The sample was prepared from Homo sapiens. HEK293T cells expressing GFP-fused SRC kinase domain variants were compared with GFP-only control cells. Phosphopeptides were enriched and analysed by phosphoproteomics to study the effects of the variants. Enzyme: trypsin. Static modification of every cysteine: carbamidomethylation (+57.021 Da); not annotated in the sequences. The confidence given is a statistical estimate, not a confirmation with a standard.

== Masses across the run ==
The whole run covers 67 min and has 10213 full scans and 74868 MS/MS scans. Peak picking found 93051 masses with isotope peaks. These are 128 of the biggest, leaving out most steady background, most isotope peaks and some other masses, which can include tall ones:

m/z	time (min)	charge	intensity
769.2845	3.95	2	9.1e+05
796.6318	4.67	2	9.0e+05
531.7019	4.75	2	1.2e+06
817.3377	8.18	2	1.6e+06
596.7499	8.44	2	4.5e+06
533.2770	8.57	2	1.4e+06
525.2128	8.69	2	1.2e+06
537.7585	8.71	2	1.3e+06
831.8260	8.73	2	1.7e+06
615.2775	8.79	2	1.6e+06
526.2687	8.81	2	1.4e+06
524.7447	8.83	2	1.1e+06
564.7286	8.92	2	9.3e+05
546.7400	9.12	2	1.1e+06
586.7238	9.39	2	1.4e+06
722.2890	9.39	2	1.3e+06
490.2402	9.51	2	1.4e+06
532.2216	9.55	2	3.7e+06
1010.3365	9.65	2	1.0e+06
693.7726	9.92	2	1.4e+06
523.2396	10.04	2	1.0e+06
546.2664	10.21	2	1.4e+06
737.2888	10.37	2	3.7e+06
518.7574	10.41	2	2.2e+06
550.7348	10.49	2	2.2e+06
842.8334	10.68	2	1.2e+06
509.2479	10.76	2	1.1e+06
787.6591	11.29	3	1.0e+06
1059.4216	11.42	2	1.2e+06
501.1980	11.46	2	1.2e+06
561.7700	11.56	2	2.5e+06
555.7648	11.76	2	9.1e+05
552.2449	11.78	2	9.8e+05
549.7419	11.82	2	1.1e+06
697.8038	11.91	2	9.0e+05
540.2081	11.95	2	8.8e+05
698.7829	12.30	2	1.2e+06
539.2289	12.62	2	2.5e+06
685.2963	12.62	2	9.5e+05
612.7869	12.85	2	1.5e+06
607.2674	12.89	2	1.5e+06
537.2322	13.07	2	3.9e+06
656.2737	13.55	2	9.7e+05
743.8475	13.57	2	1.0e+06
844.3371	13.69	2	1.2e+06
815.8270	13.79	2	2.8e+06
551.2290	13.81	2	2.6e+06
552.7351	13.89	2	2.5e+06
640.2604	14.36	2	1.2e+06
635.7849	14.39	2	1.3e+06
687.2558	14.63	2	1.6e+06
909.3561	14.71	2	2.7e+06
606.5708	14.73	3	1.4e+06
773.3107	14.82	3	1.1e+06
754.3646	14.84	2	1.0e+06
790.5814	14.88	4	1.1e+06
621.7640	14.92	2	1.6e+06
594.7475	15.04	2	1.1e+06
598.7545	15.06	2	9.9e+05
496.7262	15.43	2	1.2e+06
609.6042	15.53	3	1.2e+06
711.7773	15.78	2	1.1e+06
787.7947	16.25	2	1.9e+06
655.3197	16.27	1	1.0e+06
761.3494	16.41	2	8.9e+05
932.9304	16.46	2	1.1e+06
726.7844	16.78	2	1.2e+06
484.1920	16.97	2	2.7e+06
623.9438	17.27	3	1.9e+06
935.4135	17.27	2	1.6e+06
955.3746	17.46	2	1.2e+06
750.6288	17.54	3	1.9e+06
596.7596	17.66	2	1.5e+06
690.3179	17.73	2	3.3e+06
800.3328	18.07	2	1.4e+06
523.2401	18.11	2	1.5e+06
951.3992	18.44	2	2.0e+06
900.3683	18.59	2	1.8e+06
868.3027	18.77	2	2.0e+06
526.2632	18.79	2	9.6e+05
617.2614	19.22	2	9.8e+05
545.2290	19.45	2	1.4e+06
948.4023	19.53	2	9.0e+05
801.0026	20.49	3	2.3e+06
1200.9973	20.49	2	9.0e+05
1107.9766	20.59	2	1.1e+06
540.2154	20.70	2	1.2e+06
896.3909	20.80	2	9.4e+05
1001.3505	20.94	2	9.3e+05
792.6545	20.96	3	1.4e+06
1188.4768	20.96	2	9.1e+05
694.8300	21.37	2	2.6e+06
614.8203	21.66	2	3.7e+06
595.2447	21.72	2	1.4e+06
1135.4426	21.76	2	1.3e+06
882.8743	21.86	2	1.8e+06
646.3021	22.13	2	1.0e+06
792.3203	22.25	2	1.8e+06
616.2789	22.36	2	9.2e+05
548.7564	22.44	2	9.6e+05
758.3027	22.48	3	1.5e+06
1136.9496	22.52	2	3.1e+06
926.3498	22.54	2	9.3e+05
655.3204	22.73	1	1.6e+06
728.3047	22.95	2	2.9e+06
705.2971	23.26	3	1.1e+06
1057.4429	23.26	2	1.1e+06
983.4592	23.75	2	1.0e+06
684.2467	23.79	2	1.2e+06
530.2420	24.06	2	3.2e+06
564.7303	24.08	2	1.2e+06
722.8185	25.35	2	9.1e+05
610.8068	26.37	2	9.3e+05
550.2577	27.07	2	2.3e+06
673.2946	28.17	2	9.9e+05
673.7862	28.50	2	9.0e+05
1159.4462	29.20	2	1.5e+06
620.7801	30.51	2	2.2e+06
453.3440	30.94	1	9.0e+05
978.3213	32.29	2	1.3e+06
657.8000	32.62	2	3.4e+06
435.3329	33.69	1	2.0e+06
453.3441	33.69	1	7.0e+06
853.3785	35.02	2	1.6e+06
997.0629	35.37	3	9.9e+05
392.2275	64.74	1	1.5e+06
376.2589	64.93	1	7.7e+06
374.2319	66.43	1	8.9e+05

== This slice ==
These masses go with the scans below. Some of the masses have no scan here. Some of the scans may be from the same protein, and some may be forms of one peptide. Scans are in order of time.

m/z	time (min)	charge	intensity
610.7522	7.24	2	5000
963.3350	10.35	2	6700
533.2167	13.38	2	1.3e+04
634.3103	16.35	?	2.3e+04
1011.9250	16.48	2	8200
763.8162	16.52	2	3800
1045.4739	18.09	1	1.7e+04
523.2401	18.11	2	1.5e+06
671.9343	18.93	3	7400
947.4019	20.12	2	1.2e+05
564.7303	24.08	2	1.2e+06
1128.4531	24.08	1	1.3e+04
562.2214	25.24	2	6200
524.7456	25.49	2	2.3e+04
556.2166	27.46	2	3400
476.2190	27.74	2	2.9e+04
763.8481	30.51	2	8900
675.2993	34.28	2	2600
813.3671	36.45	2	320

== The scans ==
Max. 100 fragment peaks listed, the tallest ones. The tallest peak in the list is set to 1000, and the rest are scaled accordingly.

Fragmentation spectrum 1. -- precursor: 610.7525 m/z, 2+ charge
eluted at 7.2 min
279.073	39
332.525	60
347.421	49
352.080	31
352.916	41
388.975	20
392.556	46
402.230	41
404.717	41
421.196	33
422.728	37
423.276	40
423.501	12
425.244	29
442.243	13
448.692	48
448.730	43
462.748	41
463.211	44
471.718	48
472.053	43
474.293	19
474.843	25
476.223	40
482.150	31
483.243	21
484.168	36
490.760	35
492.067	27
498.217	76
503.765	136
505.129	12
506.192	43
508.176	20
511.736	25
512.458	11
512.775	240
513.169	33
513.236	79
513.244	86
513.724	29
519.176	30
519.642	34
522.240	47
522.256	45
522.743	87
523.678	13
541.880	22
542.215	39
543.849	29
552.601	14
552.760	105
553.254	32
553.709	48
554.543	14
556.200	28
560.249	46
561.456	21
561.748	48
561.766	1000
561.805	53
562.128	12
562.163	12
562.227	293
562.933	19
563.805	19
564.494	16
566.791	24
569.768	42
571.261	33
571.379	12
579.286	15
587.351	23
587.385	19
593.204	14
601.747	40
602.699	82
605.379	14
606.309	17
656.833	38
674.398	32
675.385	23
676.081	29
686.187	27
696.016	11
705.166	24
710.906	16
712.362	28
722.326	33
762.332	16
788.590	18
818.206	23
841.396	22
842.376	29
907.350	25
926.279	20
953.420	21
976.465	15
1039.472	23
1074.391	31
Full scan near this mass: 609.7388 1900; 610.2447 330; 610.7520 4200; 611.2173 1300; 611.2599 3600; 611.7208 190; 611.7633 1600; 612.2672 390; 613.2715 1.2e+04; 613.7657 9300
Annotation: 402.230 y4+, 587.351 y6+ +GK, 841.396 y8+ +S[+79.9663]S, 421.196 y8++, 471.718 y9++ +T, 1039.472 y10+ +P, 279.073 b2+ +T[+79.9663]P, 1074.391 b10+, 422.728 y9-H3PO4++, 463.211 y9-NH3++, 511.736 y10-NH3++, 593.204 b6-H3PO4+, 561.766 p-H3PO4++, 601.747 p-H2O++
Top candidate: T[+79.9663]PTS[+79.9663]SGKPSAK
P(correct): 0.45
Next best: T[+79.9663]PTSS[+79.9663]GKPSAK (prob. 0.40); T[+79.9663]PT[+79.9663]SSGKPSAK (prob. 0.10)
Positional isomers that this scan does not fully resolve.

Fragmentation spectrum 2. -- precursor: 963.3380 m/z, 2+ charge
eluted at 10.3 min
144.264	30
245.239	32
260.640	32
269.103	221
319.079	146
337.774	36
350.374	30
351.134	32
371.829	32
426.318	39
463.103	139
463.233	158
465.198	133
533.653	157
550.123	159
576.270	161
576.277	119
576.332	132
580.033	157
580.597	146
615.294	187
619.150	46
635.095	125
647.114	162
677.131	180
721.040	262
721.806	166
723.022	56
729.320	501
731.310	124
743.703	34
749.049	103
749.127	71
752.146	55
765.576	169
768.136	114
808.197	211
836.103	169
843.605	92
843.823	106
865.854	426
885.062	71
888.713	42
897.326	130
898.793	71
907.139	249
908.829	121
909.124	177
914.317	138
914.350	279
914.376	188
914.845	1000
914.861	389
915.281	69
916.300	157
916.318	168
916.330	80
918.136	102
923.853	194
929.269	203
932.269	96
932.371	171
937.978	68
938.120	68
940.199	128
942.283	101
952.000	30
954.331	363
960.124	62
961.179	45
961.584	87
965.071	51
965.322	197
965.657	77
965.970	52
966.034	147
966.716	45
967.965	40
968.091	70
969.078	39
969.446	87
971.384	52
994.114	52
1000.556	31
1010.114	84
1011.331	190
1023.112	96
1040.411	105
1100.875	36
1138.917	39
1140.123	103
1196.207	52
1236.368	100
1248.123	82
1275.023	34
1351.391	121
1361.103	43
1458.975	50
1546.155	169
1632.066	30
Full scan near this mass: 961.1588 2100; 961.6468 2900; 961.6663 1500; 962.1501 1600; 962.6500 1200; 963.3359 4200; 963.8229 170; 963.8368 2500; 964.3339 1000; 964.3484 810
Annotation: -
Top candidate: no peptide assigned

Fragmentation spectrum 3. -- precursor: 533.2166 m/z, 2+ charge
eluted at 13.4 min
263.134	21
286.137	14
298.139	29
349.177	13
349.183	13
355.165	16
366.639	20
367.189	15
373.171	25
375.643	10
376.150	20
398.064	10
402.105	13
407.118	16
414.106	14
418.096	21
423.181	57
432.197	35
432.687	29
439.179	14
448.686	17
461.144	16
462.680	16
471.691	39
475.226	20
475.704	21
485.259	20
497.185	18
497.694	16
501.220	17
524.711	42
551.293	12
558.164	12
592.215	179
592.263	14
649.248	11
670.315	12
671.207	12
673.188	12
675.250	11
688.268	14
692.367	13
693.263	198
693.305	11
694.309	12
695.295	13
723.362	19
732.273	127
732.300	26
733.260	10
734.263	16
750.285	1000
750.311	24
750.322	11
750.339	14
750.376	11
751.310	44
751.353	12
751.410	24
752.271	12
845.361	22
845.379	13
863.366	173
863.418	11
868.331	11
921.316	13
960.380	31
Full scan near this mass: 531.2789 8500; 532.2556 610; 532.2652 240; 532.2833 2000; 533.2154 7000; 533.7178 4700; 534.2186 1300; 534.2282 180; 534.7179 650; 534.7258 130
Annotation: 349.183 y3+ +SSR, 592.215 y4+ +Y[+79.9663], 693.263 y5+ +T, 750.285 y6+ +G, 375.643 y6++, 863.366 y7+ +L, 475.704 y8++ +S, 373.171 b4+, 675.250 y5-H2O+, 732.273 y6-H2O+, 733.260 y6-NH3+, 366.639 y6-H2O++, 845.361 y7-H2O+, 423.181 y7-H2O++, 298.139 b3-H2O+, 355.165 b4-H2O+, 524.711 p-NH3++, 402.105 internal-GTY[+79.9663]
Top candidate: DSLGTY[+79.9663]SSR
P(correct): 0.99
Next best: n/a

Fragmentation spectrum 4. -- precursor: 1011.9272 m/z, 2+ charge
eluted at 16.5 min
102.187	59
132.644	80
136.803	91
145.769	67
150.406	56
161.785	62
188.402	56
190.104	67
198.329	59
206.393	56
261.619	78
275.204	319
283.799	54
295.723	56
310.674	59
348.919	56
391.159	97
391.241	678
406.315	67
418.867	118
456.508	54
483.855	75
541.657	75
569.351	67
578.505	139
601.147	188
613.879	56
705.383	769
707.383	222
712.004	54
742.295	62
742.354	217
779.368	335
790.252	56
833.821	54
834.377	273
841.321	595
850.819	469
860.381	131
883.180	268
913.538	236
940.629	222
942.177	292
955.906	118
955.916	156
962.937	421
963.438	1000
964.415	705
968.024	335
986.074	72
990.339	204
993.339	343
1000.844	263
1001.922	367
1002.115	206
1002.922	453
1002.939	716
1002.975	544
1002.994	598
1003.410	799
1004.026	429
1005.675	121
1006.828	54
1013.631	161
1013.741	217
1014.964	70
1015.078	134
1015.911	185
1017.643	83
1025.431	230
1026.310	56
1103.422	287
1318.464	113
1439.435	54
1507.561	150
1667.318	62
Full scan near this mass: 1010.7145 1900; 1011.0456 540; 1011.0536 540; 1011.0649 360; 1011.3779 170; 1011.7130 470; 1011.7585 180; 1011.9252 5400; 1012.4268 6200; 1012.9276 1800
Annotation: 275.204 y2+ +KK, 705.383 y6+, 1507.561 y14+, 841.321 y16++ +SS, 834.377 b9+, 1318.464 b13+, 962.937 p-H3PO4++, 1002.922 p-H2O++, 1003.410 p-NH3++
Top candidate: ELVSSSSSGSDS[+79.9663]DSEVDKK
P(correct): 0.35
Next best: ELVSSSSSGS[+79.9663]DSDSEVDKK (prob. 0.30); ELVSSSS[+79.9663]SGSDSDSEVDKK (prob. 0.10); ELVSSSSS[+79.9663]GSDSDSEVDKK (prob. 0.10); other (prob. 0.15)
Positional isomers that this scan does not fully resolve.

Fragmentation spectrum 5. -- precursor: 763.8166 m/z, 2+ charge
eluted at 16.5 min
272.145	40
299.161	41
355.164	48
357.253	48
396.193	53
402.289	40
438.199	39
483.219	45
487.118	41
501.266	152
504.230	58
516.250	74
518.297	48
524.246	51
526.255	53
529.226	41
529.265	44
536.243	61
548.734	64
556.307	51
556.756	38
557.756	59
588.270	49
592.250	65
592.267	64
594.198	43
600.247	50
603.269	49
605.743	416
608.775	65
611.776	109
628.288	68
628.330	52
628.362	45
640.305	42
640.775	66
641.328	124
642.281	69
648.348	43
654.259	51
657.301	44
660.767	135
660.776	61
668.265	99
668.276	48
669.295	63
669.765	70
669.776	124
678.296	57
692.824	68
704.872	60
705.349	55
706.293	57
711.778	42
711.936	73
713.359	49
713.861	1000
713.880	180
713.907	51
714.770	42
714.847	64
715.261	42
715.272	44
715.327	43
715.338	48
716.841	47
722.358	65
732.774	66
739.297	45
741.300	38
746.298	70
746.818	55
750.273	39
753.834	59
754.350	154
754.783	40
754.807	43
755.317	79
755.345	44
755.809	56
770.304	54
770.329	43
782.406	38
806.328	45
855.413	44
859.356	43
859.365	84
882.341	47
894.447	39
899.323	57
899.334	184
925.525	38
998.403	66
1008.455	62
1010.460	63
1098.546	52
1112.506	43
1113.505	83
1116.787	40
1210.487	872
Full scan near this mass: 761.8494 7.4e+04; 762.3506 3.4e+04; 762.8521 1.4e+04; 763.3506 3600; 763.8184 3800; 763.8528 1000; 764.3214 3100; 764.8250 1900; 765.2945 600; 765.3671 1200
Annotation: 501.266 y4+, 668.265 y5+ +S[+79.9663], 739.297 y6+ +A, 899.334 y7+ +C, 998.403 y8+ +V, 1210.487 y10+ +PD, 605.743 y10++, 669.776 y11++ +Q, 529.226 b5+, 628.288 b6+ +V, 859.365 b8+ +CA, 641.328 y6-H3PO4+, 1112.506 y10-H3PO4+, 556.756 y10-H3PO4++, 660.767 y11-H2O++, 711.778 y12-NH3++, 396.193 b4-H2O+, 770.304 b7-H2O+, 754.807 p-H2O++, 355.164 internal-PQE
Top candidate: STQPDVCAS[+79.9663]PQEK
P(correct): 0.99
Next best: n/a

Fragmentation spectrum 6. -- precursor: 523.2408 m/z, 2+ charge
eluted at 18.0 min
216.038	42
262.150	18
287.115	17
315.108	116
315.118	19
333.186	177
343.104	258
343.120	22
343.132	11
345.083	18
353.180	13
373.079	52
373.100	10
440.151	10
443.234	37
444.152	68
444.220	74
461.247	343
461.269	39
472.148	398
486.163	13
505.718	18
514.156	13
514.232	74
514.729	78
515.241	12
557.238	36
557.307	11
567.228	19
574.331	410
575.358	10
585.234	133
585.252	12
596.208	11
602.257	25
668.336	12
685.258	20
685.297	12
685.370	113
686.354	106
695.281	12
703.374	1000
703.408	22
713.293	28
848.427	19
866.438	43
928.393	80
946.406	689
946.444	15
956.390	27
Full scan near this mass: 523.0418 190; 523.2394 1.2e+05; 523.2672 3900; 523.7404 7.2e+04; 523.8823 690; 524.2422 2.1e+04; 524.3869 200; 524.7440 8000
Annotation: 262.150 y2+ +SR, 333.186 y3+ +A, 461.247 y4+ +Q, 574.331 y5+ +L, 703.374 y6+ +E, 946.406 y7+ +Y[+79.9663], 343.104 b2+ +VY[+79.9663], 472.148 b3+ +E, 585.234 b4+ +L, 713.293 b5+ +Q, 443.234 y4-H2O+, 444.220 y4-NH3+, 557.307 y5-NH3+, 685.370 y6-H2O+, 686.354 y6-NH3+, 928.393 y7-H2O+, 567.228 b4-H2O+, 695.281 b5-H2O+, 315.108 a2+, 444.152 a3+, 557.238 a4+, 685.297 a5+, 514.232 p-H2O++, 514.729 p-NH3++, 345.083 internal-Y[+79.9663]E-CO, 373.079 internal-Y[+79.9663]E, 486.163 internal-Y[+79.9663]EL
Top candidate: VY[+79.9663]ELQASR
P(correct): 0.99
Next best: n/a

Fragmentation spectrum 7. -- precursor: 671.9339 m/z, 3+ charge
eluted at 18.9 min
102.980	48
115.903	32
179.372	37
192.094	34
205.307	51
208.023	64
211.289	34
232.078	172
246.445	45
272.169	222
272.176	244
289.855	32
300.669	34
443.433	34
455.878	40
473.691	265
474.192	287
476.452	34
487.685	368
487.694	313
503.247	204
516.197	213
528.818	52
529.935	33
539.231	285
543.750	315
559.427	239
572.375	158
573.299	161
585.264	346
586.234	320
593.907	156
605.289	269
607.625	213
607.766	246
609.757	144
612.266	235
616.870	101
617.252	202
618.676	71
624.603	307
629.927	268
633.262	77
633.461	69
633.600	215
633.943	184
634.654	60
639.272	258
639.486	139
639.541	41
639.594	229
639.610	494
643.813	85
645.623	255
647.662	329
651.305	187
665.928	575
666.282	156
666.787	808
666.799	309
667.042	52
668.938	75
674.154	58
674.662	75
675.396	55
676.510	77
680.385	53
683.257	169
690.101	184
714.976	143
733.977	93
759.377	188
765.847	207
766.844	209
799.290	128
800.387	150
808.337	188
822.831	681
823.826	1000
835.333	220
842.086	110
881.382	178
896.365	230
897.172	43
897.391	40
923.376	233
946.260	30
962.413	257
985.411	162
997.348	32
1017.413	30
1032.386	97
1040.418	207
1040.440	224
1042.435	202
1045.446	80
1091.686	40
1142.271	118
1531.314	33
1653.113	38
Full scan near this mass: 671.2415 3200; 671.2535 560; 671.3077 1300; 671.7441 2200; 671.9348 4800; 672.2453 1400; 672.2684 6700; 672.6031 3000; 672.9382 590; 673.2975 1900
Annotation: 272.169 y2+ +PR, 573.299 y5+ +AET, 759.377 y6+ +W, 1040.418 y9+ +GS[+79.9663]G, 666.282 y12++ +PGH, 487.694 b8++, 516.197 b9++ +G, 585.264 b5-H3PO4+, 822.831 b15-H3PO4++, 639.272 p-H3PO4+++, 665.928 p-H2O+++
Top candidate: T[+79.9663]ERDTPGHGS[+79.9663]GWAETPR
P(correct): 0.55
Next best: TERDT[+79.9663]PGHGS[+79.9663]GWAETPR (prob. 0.35); other (prob. 0.10)
Positional isomers that this scan does not fully resolve.

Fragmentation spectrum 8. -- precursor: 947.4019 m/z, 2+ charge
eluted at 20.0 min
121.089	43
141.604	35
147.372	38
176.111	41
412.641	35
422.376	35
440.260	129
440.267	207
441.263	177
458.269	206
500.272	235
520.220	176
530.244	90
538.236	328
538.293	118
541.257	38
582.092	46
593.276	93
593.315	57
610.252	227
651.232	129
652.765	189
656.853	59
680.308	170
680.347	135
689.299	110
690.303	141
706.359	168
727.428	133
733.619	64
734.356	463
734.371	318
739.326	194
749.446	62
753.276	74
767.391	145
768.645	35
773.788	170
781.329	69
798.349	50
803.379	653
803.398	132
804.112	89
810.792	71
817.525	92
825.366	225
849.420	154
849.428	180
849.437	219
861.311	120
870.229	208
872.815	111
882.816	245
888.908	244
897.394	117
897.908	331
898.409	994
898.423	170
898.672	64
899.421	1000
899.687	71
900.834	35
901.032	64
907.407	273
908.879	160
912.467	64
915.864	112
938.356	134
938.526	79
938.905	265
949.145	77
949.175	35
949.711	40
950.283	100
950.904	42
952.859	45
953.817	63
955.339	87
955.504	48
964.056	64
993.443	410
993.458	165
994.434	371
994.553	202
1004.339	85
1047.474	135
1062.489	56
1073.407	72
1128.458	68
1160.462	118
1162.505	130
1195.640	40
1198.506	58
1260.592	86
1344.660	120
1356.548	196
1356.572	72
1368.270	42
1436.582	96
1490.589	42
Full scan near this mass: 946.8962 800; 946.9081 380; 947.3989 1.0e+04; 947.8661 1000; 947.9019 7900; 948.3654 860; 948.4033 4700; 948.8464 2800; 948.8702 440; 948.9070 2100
Annotation: 593.276 y5+, 680.308 y6+ +S, 993.443 y9+ +PES, 1356.548 y12+ +PVS[+79.9663], 538.236 b4+, 734.356 b6+ +PV, 440.260 b4-H3PO4+, 803.379 b7-H3PO4+, 706.359 a6+, 898.409 p-H3PO4++
Top candidate: S[+79.9663]RLTPVS[+79.9663]PESSSTEEK
P(correct): 0.85
Next best: other (prob. 0.15)

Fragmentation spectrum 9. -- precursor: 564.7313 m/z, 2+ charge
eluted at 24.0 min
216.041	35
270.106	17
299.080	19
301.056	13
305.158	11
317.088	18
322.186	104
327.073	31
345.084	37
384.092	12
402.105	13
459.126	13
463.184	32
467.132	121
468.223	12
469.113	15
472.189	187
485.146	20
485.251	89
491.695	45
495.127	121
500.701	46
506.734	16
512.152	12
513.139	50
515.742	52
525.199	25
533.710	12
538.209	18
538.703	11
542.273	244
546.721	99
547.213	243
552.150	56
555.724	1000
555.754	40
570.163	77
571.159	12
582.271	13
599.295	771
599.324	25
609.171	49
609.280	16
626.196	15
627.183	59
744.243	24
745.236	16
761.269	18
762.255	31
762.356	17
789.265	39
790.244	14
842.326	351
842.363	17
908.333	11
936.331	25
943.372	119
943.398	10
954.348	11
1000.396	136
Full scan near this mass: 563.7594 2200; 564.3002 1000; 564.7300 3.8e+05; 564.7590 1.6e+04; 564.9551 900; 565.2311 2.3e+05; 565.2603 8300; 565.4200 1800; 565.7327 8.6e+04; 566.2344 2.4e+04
Annotation: 322.186 y2+ +FR, 485.251 y3+ +Y, 542.273 y4+ +G, 599.295 y5+ +G, 842.326 y6+ +Y[+79.9663], 943.372 y7+ +T, 472.189 y7++, 1000.396 y8+ +G, 500.701 y8++, 954.348 b8+, 305.158 y2-NH3+, 468.223 y3-NH3+, 582.271 y5-NH3+, 463.184 y7-H2O++, 491.695 y8-H2O++, 270.106 b3-NH3+, 512.152 b4-H2O+, 513.139 b4-NH3+, 570.163 b5-NH3+, 626.196 b6-H2O+, 627.183 b6-NH3+, 789.265 b7-H2O+, 790.244 b7-NH3+, 936.331 b8-H2O+, 515.742 p-H3PO4++, 555.724 p-H2O++, 317.088 internal-TY[+79.9663]-CO, 327.073 internal-TY[+79.9663]-H2O, 345.084 internal-TY[+79.9663], 402.105 internal-GTY[+79.9663], 459.126 internal-GTY[+79.9663]G, 216.041 Imm-Y(ph)
Top candidate: QGTY[+79.9663]GGYFR
P(correct): 0.99
Next best: n/a

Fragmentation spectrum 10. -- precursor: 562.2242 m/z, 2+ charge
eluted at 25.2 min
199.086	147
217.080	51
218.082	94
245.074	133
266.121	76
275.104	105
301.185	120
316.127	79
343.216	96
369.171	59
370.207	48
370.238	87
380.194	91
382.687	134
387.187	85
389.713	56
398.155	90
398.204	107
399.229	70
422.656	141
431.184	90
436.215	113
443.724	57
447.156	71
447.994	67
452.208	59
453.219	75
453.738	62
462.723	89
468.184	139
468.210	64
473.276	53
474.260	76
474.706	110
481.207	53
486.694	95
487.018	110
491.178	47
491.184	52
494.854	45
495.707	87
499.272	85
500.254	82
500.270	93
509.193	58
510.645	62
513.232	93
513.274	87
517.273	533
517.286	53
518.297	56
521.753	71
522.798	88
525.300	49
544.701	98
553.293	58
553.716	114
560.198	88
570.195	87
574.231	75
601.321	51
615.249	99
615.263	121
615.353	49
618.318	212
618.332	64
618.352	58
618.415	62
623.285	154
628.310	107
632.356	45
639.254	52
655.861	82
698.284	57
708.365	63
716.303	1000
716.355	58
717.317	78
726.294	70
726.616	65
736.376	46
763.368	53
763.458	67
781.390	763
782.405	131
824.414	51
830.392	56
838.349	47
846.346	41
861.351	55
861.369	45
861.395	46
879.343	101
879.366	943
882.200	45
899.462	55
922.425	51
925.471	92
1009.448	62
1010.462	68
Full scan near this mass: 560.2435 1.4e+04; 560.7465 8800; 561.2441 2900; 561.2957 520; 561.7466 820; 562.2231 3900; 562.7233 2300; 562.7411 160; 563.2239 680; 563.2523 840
Annotation: 301.185 y3+ +PGK, 468.184 y4+ +S[+79.9663], 615.249 y5+ +F, 716.303 y6+ +T, 879.366 y7+ +Y, 245.074 b2+ +DE, 509.193 b4+ +YT, 370.207 y4-H3PO4+, 517.273 y5-H3PO4+, 618.318 y6-H3PO4+, 698.284 y6-H2O+, 781.390 y7-H3PO4+, 861.351 y7-H2O+, 431.184 y7-H2O++, 495.707 y8-H2O++, 491.178 b4-H2O+, 879.343 b8-H3PO4+, 217.080 a2+, 513.232 p-H3PO4++, 553.716 p-NH3++
Top candidate: DEYTFS[+79.9663]PGK
P(correct): 0.99
Next best: n/a

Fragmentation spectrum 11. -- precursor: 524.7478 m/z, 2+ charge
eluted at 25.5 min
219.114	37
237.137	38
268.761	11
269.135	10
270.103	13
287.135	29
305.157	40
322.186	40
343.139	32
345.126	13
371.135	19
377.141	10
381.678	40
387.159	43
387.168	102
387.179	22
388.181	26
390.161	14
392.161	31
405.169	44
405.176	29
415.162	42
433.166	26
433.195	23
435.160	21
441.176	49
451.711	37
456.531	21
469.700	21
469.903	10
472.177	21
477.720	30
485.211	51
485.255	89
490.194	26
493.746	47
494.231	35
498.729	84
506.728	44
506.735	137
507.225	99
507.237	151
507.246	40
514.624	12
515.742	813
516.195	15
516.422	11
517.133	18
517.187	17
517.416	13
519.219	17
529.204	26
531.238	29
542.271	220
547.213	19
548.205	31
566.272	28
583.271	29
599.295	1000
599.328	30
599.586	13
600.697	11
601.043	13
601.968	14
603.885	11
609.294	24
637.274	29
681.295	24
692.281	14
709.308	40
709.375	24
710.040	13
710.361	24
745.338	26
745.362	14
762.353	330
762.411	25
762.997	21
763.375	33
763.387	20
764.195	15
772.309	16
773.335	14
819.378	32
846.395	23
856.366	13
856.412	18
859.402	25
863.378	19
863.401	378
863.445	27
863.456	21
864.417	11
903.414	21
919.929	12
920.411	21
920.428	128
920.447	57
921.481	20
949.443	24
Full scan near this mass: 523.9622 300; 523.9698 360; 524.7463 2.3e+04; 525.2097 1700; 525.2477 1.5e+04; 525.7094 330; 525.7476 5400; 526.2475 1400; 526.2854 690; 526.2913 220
Relative to scan 9, this peptide measures about 79.97 Da lighter. Recurring here: that scan's y2+, y3+, y4+ and y5+. Shifted by that mass: that scan's y6+ to 762.353, y7+ to 863.401, y8+ to 920.428.
Annotation: 322.186 y2+ +FR, 485.255 y3+ +Y, 542.271 y4+ +G, 599.295 y5+ +G, 762.353 y6+ +Y, 381.678 y6++, 863.401 y7+ +T, 920.428 y8+ +G, 287.135 b3+ +QGT, 507.225 b5+ +YG, 305.157 y2-NH3+, 745.338 y6-NH3+, 903.414 y8-NH3+, 451.711 y8-H2O++, 270.103 b3-NH3+, 433.166 b4-NH3+, 490.194 b5-NH3+, 547.213 b6-NH3+, 709.308 b7-H2O+, 856.366 b8-H2O+, 515.742 p-H2O++, 441.176 internal-YGGY
Top candidate: QGTYGGYFR
P(correct): 0.99
Next best: n/a

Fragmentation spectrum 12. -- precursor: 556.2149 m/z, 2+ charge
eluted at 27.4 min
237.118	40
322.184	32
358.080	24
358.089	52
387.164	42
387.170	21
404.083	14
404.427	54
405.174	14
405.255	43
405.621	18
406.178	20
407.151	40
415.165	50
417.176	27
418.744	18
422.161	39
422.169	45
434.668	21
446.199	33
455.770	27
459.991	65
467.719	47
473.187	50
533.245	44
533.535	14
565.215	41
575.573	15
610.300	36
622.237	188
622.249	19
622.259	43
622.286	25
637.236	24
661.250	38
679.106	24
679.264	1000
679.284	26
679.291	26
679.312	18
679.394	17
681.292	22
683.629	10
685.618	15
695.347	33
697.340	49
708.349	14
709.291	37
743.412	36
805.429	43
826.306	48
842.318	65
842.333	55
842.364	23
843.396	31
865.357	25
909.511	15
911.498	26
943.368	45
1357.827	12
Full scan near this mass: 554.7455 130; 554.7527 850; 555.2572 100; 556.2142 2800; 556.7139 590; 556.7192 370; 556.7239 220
Compared with scan 9, the neutral mass is about 17.03 Da lighter. Shared peaks include scan 9's y2+, y6+ and y7+.
Annotation: 322.184 y2+ +FR, 565.215 y3+ +Y[+79.9663], 622.237 y4+ +G, 679.264 y5+ +G, 842.318 y6+ +Y, 943.368 y7+ +T, 415.165 b4-H2O+, 358.080 internal-GGY[+79.9663]
Top candidate: [-17.0265]-QGTYGGY[+79.9663]FR
P(correct): 0.99
Next best: n/a

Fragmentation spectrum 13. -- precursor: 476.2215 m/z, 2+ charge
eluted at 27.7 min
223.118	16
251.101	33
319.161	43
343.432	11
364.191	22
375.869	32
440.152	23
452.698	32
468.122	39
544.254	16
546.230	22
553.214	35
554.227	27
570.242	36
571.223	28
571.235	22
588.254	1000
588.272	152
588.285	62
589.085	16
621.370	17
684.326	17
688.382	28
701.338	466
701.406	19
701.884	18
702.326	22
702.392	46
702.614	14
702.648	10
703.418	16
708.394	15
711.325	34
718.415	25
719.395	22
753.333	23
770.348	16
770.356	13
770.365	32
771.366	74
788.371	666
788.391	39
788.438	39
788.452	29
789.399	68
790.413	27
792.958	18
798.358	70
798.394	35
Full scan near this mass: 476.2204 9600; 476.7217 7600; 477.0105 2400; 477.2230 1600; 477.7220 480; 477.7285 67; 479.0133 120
Annotation: 588.254 y4+, 701.338 y5+ +I, 788.371 y6+ +S, 251.101 b2+ +YS, 364.191 b3+ +I, 570.242 y4-H2O+, 571.223 y4-NH3+, 770.356 y6-H2O+
Top candidate: YSIIY[+79.9663]GR
P(correct): 0.85
Next best: other (prob. 0.15)

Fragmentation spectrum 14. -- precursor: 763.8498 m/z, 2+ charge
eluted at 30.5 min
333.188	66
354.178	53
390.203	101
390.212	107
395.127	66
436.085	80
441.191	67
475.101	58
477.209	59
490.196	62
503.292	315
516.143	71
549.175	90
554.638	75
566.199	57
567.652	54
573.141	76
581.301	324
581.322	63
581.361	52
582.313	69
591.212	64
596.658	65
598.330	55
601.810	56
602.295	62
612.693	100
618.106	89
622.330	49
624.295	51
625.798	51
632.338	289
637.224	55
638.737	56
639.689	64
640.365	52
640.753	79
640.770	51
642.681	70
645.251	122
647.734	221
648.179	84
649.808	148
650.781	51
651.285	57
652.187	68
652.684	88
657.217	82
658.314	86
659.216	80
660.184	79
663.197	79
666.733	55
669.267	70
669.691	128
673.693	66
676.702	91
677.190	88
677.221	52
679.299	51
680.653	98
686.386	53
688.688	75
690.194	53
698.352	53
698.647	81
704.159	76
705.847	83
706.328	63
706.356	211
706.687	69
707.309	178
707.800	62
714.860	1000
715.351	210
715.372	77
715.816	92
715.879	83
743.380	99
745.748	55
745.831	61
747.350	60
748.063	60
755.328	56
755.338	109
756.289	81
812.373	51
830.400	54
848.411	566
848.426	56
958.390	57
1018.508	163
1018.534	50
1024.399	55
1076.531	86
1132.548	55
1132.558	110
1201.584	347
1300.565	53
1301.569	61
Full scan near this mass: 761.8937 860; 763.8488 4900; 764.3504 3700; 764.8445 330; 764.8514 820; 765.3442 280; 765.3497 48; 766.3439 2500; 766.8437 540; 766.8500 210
Annotation: 333.188 y3+ +SAR, 390.212 y4+ +G, 503.292 y5+ +L, 632.338 y6+ +E, 848.411 y8+ +SE, 1018.508 y10+ +GL, 1132.558 y12+ +GG, 707.309 y14++ +NS[+79.9663], 395.127 b3+ +LNS[+79.9663], 566.199 b6+ +GGG, 1024.399 b10+, 743.380 y7-H2O+, 830.400 y8-H2O+, 1201.584 y13-H3PO4+, 658.314 y14-H3PO4++, 354.178 b4-H3PO4+, 549.175 b6-NH3+, 581.301 b7-H3PO4+, 714.860 p-H3PO4++, 755.328 p-NH3++
Top candidate: LNS[+79.9663]GGGLSEELGSAR
P(correct): 0.99
Next best: n/a

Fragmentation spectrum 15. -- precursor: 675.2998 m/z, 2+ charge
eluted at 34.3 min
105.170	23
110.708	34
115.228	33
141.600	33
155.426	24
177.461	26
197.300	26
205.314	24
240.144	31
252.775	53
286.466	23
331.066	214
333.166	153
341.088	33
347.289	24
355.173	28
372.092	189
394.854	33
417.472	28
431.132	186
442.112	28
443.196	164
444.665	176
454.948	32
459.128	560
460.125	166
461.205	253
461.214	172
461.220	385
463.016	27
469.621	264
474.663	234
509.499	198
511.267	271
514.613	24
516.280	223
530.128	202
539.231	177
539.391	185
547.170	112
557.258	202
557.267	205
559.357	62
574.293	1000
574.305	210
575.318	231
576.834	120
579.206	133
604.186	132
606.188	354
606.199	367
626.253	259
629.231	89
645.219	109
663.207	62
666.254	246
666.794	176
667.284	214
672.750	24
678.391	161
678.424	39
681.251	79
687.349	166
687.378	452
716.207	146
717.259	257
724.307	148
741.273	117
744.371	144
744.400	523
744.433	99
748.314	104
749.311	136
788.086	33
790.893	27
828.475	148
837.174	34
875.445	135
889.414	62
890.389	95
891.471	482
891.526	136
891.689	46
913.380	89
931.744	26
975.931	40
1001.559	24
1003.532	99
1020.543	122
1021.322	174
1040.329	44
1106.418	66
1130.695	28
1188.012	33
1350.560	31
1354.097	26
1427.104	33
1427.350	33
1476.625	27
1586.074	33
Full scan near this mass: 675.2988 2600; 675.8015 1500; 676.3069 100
Annotation: 461.214 y4+, 574.293 y5+ +I, 687.378 y6+ +I, 744.400 y7+ +G, 891.471 y8+ +F, 331.066 b2+ +SY[+79.9663], 459.128 b3+ +Q, 606.199 b4+ +F, 663.207 b5+ +G, 443.196 y4-H2O+, 557.267 y5-NH3+, 645.219 b5-H2O+, 431.132 a3+, 666.794 p-NH3++
Top candidate: SY[+79.9663]QFGIIGNDR
P(correct): 0.95
Next best: n/a

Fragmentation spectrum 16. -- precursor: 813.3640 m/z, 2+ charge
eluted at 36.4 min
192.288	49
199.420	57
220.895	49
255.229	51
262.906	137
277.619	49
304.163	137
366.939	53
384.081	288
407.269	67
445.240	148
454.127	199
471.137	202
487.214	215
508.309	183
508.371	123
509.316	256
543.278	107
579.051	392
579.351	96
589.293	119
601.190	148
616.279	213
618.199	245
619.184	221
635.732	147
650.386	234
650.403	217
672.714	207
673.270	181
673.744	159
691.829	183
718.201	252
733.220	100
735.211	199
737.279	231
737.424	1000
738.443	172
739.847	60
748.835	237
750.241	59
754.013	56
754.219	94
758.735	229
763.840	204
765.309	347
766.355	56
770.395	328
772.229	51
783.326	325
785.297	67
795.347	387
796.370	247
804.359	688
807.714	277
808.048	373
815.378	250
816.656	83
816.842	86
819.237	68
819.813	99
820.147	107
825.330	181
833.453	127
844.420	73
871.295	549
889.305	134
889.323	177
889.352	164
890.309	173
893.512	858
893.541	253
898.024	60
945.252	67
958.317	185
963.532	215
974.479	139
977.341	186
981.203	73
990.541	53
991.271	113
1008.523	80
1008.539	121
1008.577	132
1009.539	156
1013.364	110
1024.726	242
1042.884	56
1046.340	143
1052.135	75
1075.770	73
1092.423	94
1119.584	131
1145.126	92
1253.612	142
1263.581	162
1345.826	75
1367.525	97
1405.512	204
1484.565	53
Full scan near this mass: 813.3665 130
Annotation: 407.269 y3+ +FLK, 508.309 y4+ +T, 579.351 y5+ +A, 650.386 y6+ +A, 737.424 y7+ +S, 893.512 y9+ +GV, 1008.539 y10+ +D, 748.835 y14++, 618.199 b5+, 733.220 b6+ +D, 889.305 b8+ +GV, 990.541 y10-H2O+, 1119.584 y11-H2O+, 739.847 y14-H2O++, 471.137 b4-H2O+, 772.229 b7-H2O+, 871.295 b8-H2O+, 958.317 b9-H2O+, 804.359 p-H2O++
Top candidate: EDEDEDGVSAATFLK
P(correct): 0.99
Next best: n/a

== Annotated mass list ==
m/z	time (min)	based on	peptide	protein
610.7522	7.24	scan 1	T[+79.9663]PTS[+79.9663]SGKPSAK (site uncertain)	TOP2B
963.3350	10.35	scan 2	not assigned	-
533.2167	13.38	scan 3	DSLGTY[+79.9663]SSR	TNKS1BP1
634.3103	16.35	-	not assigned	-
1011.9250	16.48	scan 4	ELVSSSSSGSDS[+79.9663]DSEVDKK (only a guess)	SUB1, if the peptide is right
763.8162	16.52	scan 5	STQPDVCAS[+79.9663]PQEK	GON4L
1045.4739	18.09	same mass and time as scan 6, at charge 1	VY[+79.9663]ELQASR	EIF3L
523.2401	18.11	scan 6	VY[+79.9663]ELQASR	EIF3L
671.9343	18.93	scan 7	T[+79.9663]ERDTPGHGS[+79.9663]GWAETPR (site uncertain)	SF3B1
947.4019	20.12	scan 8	S[+79.9663]RLTPVS[+79.9663]PESSSTEEK	SQSTM1
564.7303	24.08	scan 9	QGTY[+79.9663]GGYFR	EIF3CL (or a close relative)
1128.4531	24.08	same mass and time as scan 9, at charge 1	QGTY[+79.9663]GGYFR	EIF3CL (or a close relative)
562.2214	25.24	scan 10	DEYTFS[+79.9663]PGK	TOP2B
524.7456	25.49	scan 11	QGTYGGYFR	EIF3CL (or a close relative)
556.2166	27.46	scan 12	[-17.0265]-QGTYGGY[+79.9663]FR	EIF3CL (or a close relative)
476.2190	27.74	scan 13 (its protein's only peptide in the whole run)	YSIIY[+79.9663]GR	NAB2 (rests on one peptide)
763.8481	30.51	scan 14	LNS[+79.9663]GGGLSEELGSAR	EHMT2
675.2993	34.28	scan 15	SY[+79.9663]QFGIIGNDR	TNKS1BP1
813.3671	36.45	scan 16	EDEDEDGVSAATFLK	EIF3CL (or a close relative)

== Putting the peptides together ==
- Scans 1 and 10: 2 peptides of DNA topoisomerase 2-beta (TOP2B, Q02880). These scans cover residues 1317-1327 and 1419-1427 of its 1626 residues.
- Scans 3 and 15: 2 peptides of 182 kDa tankyrase-1-binding protein (TNKS1BP1, Q9C0C2). These scans cover residues 871-879 and 1121-1131 of its 1729 residues.
- Scans 9, 11, 12 and 16: 2 peptides of Eukaryotic translation initiation factor 3 subunit C-like protein (EIF3CL, B5ME19). These scans cover residues 184-198 and 879-887 of its 914 residues. Each could also come from a close relative.